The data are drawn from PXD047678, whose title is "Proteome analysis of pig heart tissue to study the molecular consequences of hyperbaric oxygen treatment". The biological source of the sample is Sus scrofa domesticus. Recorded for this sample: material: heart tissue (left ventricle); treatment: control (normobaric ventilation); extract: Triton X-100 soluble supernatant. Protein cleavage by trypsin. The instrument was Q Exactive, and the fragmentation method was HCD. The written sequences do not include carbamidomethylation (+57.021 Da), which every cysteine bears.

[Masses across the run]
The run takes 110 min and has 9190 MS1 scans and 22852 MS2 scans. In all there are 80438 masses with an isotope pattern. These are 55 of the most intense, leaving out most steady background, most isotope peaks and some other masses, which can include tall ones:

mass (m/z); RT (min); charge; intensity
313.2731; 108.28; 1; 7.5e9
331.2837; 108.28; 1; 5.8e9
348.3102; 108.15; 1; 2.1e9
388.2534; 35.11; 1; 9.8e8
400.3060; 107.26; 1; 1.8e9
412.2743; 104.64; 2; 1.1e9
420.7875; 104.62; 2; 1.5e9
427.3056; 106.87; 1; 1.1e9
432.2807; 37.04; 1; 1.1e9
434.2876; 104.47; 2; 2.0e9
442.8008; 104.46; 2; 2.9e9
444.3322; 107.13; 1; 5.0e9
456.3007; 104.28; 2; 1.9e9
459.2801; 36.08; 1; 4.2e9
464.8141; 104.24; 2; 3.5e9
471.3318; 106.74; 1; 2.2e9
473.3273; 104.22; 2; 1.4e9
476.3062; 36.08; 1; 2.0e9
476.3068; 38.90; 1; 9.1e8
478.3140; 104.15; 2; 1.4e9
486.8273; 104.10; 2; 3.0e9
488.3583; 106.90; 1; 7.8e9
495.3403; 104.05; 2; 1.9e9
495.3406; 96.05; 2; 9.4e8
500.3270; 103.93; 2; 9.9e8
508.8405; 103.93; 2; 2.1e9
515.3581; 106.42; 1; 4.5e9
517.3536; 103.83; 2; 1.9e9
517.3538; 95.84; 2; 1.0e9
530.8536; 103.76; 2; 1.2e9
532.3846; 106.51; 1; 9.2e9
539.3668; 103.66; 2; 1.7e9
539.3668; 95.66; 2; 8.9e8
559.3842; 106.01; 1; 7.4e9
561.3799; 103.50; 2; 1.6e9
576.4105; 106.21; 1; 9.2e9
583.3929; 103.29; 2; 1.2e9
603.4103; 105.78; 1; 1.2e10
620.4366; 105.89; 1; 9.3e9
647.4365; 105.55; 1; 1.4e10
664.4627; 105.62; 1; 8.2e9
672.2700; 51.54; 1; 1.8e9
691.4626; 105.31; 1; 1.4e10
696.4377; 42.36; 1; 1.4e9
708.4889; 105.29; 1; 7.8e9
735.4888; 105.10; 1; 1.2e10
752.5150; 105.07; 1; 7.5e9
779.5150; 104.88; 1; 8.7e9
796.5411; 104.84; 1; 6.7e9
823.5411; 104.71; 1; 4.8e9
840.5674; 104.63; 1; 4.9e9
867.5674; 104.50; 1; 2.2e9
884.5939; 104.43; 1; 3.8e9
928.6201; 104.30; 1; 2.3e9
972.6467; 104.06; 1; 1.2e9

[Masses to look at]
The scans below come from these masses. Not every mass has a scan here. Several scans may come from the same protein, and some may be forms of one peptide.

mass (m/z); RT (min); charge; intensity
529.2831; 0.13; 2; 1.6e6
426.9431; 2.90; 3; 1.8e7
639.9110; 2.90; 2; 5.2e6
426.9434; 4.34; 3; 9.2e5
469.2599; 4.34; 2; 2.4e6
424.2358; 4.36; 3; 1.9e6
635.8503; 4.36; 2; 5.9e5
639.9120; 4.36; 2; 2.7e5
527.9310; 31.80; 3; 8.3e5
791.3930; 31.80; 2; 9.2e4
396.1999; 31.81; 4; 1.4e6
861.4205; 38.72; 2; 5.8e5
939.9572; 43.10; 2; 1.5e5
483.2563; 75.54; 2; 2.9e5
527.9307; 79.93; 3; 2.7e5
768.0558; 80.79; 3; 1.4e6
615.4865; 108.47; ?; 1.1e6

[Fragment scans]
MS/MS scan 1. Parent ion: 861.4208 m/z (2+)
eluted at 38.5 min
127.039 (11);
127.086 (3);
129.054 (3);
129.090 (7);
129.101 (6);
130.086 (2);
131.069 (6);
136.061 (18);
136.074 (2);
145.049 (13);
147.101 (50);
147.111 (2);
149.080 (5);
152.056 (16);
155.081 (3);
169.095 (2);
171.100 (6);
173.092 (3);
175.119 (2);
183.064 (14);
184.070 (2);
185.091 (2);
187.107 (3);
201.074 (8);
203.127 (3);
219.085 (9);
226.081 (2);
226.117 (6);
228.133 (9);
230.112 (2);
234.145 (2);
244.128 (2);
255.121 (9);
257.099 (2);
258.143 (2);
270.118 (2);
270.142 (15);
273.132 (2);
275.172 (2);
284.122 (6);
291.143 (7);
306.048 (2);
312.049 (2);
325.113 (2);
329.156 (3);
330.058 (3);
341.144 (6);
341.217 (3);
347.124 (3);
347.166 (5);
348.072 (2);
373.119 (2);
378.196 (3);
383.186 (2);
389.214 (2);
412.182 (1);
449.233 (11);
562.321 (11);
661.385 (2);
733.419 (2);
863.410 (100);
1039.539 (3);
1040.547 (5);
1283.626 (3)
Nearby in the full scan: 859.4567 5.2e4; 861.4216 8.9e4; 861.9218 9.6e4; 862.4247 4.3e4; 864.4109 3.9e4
Top hit: DVGPADQGSYAVIAGSSK
How sure: high
Peak annotations: y5 (449.233), y6 (562.321), y1-H2O (129.101), y4 (378.196), y11 (1039.539), a2 (187.107), immonium Y (136.074), y2 (234.145), y7 (661.385), a3 (244.128), y1 (147.111), y1-NH3 (130.086)

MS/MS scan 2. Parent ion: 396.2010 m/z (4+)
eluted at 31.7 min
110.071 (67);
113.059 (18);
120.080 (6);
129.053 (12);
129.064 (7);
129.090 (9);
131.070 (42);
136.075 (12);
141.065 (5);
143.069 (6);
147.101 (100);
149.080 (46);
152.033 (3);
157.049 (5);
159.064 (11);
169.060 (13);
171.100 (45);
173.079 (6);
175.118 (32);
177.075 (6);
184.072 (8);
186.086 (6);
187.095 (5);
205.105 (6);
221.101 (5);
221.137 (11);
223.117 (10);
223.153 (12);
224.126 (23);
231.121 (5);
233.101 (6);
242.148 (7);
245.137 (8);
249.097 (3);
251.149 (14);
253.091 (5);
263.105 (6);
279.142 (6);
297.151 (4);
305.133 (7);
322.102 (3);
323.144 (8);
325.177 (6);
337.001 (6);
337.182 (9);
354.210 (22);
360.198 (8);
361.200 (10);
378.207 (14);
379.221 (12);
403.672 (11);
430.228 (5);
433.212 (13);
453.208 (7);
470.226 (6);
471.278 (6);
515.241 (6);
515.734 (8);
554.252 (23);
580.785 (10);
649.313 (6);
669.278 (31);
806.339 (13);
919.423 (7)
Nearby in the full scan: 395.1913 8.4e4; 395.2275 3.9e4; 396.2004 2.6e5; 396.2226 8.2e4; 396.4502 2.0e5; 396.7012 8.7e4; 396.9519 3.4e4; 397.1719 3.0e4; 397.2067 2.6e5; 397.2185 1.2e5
Top hit: VGQHLQLHDTYDR
How sure: very high
Peak annotations: immonium H (110.071), y1 (175.118), y5 (669.278), y4 (554.252), y10^3 (433.212), y6 (806.339), immonium Y (136.075), y6^2 (403.672), y9^2 (580.785), y8-NH3^2 (515.734), internal GQH (323.144), y7 (919.423), y3 (453.208), y10^2 (649.313), y8-H2O^2 (515.241)

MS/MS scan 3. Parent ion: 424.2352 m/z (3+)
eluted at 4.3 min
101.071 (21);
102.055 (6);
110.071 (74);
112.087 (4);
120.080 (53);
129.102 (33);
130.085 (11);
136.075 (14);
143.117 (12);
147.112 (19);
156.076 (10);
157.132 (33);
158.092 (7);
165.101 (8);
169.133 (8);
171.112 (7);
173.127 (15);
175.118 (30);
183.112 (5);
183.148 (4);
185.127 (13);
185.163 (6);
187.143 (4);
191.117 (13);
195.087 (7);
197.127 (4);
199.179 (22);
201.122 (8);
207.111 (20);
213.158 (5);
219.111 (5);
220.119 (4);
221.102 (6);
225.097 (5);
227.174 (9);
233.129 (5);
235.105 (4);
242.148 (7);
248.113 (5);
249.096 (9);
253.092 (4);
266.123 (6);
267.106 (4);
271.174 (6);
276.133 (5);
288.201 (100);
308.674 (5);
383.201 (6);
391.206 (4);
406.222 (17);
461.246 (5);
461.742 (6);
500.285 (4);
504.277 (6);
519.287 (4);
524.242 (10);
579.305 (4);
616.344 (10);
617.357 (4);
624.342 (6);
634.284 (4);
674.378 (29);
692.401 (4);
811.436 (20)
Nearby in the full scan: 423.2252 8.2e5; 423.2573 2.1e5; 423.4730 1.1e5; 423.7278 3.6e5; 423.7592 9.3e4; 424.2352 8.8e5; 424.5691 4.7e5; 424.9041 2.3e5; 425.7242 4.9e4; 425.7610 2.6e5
Top hit: IAFQHGITDLR
How sure: very high
Peak annotations: y2 (288.201), immonium H (110.071), immonium F (120.080), a2 (157.132), y1 (175.118), y6 (674.378), immonium Q (101.071), y7 (811.436), y7^2 (406.222), b2 (185.127), internal AF-CO (191.117), internal GI-CO (143.117), internal HG (195.087), y1-NH3 (158.092), internal GI (171.112), y4 (504.277), y8-NH3^2 (461.742), y2-NH3 (271.174), internal QH (266.123), y8-H2O^2 (461.246), internal AF (219.111), internal FQ (276.133), y10^2 (579.305), immonium R-NH3 (112.087), y5 (617.357)

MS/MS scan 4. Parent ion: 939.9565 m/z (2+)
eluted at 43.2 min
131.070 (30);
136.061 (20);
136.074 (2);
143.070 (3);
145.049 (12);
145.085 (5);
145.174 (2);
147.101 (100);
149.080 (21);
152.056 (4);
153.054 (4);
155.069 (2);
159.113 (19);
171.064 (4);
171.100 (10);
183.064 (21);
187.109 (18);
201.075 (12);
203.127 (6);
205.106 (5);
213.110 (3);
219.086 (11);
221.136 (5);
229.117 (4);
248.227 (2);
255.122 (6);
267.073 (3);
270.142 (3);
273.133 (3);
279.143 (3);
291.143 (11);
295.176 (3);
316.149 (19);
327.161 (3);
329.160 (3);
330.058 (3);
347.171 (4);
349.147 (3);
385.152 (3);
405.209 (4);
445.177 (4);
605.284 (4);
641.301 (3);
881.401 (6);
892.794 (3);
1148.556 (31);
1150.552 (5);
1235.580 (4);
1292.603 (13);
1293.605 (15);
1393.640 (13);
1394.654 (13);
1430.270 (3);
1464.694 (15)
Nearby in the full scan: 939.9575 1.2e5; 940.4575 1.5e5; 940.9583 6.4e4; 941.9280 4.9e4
Top hit: SVEVATGSPAVFEAETER
How sure: very high
Peak annotations: y10 (1148.556), a2 (159.113), b3 (316.149), b2 (187.109), y12 M+1 (1293.605), y14 (1464.694), y12 (1292.603), y13 M+1 (1394.654), y13 (1393.640), y7 (881.401), y11 (1235.580), y3 (405.209), y5 (605.284)

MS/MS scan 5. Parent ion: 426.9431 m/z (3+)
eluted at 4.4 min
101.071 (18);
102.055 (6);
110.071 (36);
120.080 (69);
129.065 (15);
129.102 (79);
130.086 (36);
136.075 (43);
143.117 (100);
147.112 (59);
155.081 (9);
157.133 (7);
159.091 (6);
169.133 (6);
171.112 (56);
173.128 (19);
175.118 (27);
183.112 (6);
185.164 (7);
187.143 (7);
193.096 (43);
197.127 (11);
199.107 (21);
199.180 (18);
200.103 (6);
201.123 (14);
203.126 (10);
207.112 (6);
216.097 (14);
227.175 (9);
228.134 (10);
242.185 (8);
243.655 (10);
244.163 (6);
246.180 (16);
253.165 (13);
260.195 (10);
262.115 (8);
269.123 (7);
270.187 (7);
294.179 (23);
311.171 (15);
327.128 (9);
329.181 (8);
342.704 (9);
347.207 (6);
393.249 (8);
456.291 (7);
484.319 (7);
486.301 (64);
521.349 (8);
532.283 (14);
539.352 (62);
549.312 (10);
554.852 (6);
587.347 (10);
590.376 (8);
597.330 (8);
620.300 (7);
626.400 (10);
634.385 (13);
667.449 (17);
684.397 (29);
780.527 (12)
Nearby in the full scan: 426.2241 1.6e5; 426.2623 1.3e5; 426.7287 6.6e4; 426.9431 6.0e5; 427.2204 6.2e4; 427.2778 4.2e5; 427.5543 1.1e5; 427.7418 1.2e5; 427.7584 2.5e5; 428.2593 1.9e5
Top hit: VAGASLLKPPVVK
How sure: very high
Peak annotations: a2 (143.117), y1-H2O (129.102), y5 (539.352), y1 (147.112), b2 (171.112), y1-NH3 (130.086), internal PPV (294.179), y3^2 (173.128), y6 (667.449), y2 (246.180), internal GAS (216.097), y7 (780.527), b3 (228.134), y12^2 (590.376), internal GASL (329.181), internal PPVV (393.249), internal AGA (200.103), y11^2 (554.852)

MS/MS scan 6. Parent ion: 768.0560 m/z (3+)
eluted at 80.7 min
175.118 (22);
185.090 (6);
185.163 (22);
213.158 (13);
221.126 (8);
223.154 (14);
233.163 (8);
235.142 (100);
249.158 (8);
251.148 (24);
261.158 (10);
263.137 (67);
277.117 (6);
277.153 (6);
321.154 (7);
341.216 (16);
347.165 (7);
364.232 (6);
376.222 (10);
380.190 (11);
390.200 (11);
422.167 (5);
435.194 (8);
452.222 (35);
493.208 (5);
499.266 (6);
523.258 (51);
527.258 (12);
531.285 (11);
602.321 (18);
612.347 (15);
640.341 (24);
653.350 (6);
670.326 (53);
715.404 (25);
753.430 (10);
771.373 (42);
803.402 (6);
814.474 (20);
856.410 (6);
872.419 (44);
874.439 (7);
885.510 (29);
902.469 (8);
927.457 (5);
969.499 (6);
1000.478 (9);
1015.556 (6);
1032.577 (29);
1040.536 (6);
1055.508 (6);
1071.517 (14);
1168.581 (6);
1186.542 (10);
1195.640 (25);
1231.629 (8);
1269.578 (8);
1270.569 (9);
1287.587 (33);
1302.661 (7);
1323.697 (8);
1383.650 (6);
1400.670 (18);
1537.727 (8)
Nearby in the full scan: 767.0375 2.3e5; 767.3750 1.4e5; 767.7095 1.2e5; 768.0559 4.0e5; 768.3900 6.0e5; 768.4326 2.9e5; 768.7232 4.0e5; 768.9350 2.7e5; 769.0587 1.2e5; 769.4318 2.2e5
Top hit: VYLFELHITDAQTTFAGGYR
How sure: very high
Peak annotations: a2 (235.142), b2 (263.137), y6 (670.326), y5 (523.258), y8 (872.419), y7 (771.373), y4 (452.222), y12 (1287.587), internal LH (251.148), y1 (175.118), y13 (1400.670), y10 (1071.517), internal LH-CO (223.154), y10-H2O^2 (527.258), internal LFE (390.200), internal ELH (380.190), b3 (376.222), y11 (1186.542), internal LF (261.158), y9 (1000.478), y12-NH3 (1270.569), b7 (902.469), internal LF-CO (233.163), internal YL-CO (249.158), y14 (1537.727), y12-H2O (1269.578), y4-NH3 (435.194), b10 (1231.629), b11 (1302.661), y2-NH3 (321.154), b8 (1015.556), internal FE (277.117), internal YL (277.153), internal LHI (364.232), y13-NH3 (1383.650), b19-H2O^2 (1055.508)
Probably mixed in: VIQYFAVIAAIGDR (2+, m/z 768.43): b2 (213.158), b3 (341.216), y3 (347.165), y5 (531.285), y6 (602.321), y7 (715.404), y8 (814.474), y9 (885.510), y10 (1032.577), y11 (1195.640), y12 (1323.697)

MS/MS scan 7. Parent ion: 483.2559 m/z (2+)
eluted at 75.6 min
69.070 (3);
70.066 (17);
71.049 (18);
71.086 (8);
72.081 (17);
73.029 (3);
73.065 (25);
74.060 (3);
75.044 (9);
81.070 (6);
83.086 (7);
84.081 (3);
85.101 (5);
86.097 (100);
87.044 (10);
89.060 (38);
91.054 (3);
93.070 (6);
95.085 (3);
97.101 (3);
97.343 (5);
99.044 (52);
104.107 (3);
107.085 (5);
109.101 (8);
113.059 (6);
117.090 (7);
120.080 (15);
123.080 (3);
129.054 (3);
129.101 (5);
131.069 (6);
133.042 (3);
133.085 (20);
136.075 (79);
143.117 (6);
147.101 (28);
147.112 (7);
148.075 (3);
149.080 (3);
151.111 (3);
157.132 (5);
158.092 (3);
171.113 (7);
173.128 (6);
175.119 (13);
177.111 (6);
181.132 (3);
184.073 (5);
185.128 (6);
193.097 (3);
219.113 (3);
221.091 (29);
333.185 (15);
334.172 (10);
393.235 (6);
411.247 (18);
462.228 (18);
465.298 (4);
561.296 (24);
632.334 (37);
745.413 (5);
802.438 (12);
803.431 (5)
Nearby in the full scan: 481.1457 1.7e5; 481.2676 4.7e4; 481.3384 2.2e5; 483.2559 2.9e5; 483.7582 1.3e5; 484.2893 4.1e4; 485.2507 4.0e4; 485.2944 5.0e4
Top hit: YGLAVEGTR
How sure: very high
Peak annotations: immonium L/I (86.097), immonium Y (136.075), y6 (632.334), b2 (221.091), y5 (561.296), y4 (462.228), immonium V (72.081), y3 (333.185), y1 (175.119), y8 (802.438), b3 (334.172), internal GL (171.113), internal LA (185.128), internal GL-CO (143.117), y7 (745.413), internal LA-CO (157.132), y1-NH3 (158.092), immonium T (74.060), a2 (193.097)

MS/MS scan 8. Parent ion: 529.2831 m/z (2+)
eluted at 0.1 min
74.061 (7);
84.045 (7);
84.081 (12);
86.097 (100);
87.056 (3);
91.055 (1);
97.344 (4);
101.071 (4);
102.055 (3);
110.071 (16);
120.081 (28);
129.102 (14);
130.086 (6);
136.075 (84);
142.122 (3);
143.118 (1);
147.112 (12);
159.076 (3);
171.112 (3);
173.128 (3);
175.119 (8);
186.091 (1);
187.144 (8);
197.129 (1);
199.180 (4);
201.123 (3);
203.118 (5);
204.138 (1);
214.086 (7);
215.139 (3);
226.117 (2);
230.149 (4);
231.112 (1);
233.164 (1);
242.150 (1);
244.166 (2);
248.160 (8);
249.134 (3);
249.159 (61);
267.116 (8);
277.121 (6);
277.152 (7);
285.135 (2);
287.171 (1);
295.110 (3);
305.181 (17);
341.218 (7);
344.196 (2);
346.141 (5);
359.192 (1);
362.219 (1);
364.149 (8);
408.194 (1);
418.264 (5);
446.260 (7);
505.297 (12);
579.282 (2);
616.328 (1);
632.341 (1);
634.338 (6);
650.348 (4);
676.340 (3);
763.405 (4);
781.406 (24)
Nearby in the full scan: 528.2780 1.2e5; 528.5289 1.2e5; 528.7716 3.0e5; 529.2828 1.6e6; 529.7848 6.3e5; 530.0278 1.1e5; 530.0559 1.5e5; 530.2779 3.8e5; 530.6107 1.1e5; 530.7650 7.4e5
Top hit: YIFESIGTK
How sure: very high
Peak annotations: immonium L/I (86.097), immonium Y (136.075), a2 (249.159), immonium F (120.081), y7 (781.406), y3 (305.181), y1-H2O (129.102), y5 (505.297), y1 (147.112), immonium K-NH3 (84.081), internal FES (364.149), y2 (248.160), immonium T (74.061), b2 (277.152), immonium E-H2O (84.045), y1-NH3 (130.086), y6 (634.338), y4 (418.264), internal FES-H2O (346.141), y2-H2O (230.149), y4-NH3^2 (201.123), immonium E (102.055), internal IG (171.112), internal GT (159.076), y3-H2O (287.171), internal IG-CO (143.118), y6-H2O (616.328), internal SIGT (359.192)

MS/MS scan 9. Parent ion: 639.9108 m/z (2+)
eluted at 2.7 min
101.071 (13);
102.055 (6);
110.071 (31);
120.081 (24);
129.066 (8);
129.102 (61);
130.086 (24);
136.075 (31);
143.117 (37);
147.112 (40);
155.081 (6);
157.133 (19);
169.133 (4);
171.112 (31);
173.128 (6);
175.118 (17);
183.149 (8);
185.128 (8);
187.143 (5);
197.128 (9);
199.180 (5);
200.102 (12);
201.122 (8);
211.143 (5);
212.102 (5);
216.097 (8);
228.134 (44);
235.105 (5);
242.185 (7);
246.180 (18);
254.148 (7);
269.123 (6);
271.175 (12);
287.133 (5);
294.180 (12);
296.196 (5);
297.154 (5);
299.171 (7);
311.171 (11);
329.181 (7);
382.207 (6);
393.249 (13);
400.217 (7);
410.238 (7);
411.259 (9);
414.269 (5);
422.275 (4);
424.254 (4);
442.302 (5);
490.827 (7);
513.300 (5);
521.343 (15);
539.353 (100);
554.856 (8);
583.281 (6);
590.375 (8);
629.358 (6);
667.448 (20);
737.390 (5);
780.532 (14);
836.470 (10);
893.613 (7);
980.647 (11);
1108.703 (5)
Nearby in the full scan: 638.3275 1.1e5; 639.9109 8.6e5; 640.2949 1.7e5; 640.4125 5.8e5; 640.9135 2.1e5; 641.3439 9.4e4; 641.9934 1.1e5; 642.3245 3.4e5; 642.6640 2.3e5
The same neutral mass as scan 5, in a different charge state, but 2 min earlier. The peaks in common include scan 5's b3, y1, y2, y5, y6, y7, y11^2 and y12^2.
Top hit: VAGASLLKPPVVK
How sure: very high
Peak annotations: y5 (539.353), y1-H2O (129.102), b3 (228.134), y1 (147.112), a2 (143.117), b2 (171.112), y1-NH3 (130.086), y6 (667.448), y2 (246.180), y7 (780.532), internal AG-CO (101.071), internal PPVV (393.249), internal PPV (294.180), a4 (271.175), internal AGA (200.102), y9 (980.647), internal PV (197.128), internal GAS (216.097), internal SL (201.122), y12^2 (590.375), y11^2 (554.856), internal AG (129.066), b4 (299.171), internal LK (242.185), y9^2 (490.827), internal GASL (329.181), y8 (893.613), internal SL-CO (173.128), y11 (1108.703), y4 (442.302), internal PVV (296.196), internal AGAS (287.133), internal PV-CO (169.133), internal KPPV (422.275)

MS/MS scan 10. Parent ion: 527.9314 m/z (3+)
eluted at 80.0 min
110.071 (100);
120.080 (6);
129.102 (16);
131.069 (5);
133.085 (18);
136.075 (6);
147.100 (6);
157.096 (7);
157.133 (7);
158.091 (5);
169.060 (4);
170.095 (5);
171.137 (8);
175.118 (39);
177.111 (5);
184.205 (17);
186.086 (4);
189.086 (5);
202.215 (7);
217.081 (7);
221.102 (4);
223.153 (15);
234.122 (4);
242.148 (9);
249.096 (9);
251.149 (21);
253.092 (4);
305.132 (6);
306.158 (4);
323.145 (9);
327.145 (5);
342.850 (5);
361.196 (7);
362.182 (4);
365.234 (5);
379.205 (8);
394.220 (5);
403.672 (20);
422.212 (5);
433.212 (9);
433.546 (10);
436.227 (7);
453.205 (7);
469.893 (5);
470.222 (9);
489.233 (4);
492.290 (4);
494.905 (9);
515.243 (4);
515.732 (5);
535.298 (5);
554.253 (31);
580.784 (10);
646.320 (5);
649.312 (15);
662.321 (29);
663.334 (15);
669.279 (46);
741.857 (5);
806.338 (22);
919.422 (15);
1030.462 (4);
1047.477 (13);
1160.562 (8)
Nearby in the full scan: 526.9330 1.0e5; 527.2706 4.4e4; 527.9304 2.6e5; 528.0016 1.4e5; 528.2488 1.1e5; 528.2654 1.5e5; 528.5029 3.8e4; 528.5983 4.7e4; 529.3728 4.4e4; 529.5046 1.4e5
The same neutral mass as scan 2, at another charge, but 48 min later. Recurring here: that scan's y4, y5, y6, y6^2, y7, y9^2, y10^2 and y10^3.
Top hit: VGQHLQLHDTYDR
How sure: very high
Peak annotations: immonium H (110.071), y5 (669.279), y1 (175.118), y4 (554.253), y6 (806.338), internal HL (251.149), y6^2 (403.672), a2 (129.102), internal HL-CO (223.153), y10^2 (649.312), y7 (919.422), y8 (1047.477), y10^3 M+1 (433.546), y9^2 (580.784), internal LQ (242.148), internal GQH (323.145), y10^3 (433.212), y12^3 (494.905), internal QHL (379.205), y9 (1160.562), b2 (157.096), internal DT (217.081), internal GQHL (436.227), y3 (453.205), immonium Y (136.075), a4 (394.220), y8-NH3^2 (515.732), b5 (535.298), y1-NH3 (158.091), internal DT-CO (189.086), b6-NH3 (646.320), b4 (422.212), y12^2 (741.857), internal HLQL (492.290), y8-H2O^2 (515.243), internal GQ (186.086), internal HD (253.092)

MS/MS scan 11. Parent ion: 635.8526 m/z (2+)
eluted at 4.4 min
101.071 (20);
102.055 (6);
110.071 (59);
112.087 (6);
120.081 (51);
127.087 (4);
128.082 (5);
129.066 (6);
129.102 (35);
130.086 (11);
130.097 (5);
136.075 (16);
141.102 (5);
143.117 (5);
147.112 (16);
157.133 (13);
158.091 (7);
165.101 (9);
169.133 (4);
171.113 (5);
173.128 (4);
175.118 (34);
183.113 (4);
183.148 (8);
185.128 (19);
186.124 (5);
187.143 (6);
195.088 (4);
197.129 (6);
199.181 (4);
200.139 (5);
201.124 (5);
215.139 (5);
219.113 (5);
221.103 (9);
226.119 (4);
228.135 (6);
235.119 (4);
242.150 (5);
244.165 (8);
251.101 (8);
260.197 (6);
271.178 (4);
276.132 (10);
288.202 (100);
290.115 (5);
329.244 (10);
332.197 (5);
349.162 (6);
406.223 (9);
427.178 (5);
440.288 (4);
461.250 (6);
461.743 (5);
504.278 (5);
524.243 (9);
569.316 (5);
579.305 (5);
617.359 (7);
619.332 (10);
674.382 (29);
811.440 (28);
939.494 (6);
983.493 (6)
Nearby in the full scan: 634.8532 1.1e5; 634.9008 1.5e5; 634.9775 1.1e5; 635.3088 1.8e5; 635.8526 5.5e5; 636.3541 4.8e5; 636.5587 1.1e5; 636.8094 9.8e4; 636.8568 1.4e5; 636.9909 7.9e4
Same neutral mass as scan 3, at another charge and at about the same time. The peaks in common include scan 3's y1, y2, y4, y5, y6, y7, y7^2 and y10^2.
Top hit: IAFQHGITDLR
How sure: high
Peak annotations: y2 (288.202), immonium H (110.071), immonium F (120.081), y1 (175.118), y6 (674.382), y7 (811.440), immonium Q (101.071), b2 (185.128), a2 (157.133), internal FQ (276.132), y7^2 (406.223), y1-NH3 (158.091), y5 (617.359), internal IT-CO (187.143), internal IT-H2O (197.129), immonium R-NH3 (112.087), y8 (939.494), y8-H2O^2 (461.250), b9 (983.493), y8-NH3^2 (461.743), y4 (504.278), internal IT (215.139), internal AF (219.113), b3 (332.197), internal GI-CO (143.117), y10^2 (579.305), internal GI (171.113), y2-NH3 (271.178), internal HG (195.088)

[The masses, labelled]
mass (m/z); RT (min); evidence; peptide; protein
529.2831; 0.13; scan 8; YIFESIGTK; Myosin-binding protein C, cardiac-type (A0A8D0VYE9)
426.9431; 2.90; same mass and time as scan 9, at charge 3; VAGASLLKPPVVK; Myosin-binding protein C, cardiac-type (A0A8D0VYE9)
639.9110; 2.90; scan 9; VAGASLLKPPVVK; Myosin-binding protein C, cardiac-type (A0A8D0VYE9)
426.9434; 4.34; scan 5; VAGASLLKPPVVK; Myosin-binding protein C, cardiac-type (A0A8D0VYE9)
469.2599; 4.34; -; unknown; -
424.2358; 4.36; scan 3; IAFQHGITDLR; Myosin-binding protein C, cardiac-type (A0A8D0VYE9)
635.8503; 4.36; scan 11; IAFQHGITDLR; Myosin-binding protein C, cardiac-type (A0A8D0VYE9)
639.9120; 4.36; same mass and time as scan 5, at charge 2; VAGASLLKPPVVK; Myosin-binding protein C, cardiac-type (A0A8D0VYE9)
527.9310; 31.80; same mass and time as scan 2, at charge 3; VGQHLQLHDTYDR; Myosin-binding protein C, cardiac-type (A0A8D0VYE9)
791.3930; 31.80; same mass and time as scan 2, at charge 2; VGQHLQLHDTYDR; Myosin-binding protein C, cardiac-type (A0A8D0VYE9)
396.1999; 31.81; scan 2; VGQHLQLHDTYDR; Myosin-binding protein C, cardiac-type (A0A8D0VYE9)
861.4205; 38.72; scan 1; DVGPADQGSYAVIAGSSK; Myosin-binding protein C, cardiac-type (A0A8D0VYE9)
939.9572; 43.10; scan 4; SVEVATGSPAVFEAETER; Myosin-binding protein C, cardiac-type (A0A8D0VYE9)
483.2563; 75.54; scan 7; YGLAVEGTR; Myosin-binding protein C, cardiac-type (A0A8D0VYE9)
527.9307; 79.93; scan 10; VGQHLQLHDTYDR; Myosin-binding protein C, cardiac-type (A0A8D0VYE9)
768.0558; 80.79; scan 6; VYLFELHITDAQTTFAGGYR; Myosin-binding protein C, cardiac-type (A0A8D0VYE9)
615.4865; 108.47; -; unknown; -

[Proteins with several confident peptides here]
- Scans 1, 2, 3, 4, 5, 6, 7, 8, 9, 10 and 11: 8 peptides of Myosin-binding protein C, cardiac-type (A0A8D0VYE9). These scans cover residues 92-109, 129-137, 144-161, 250-262, 275-287, 291-310, 407-417 and 562-570 of its 1457 residues.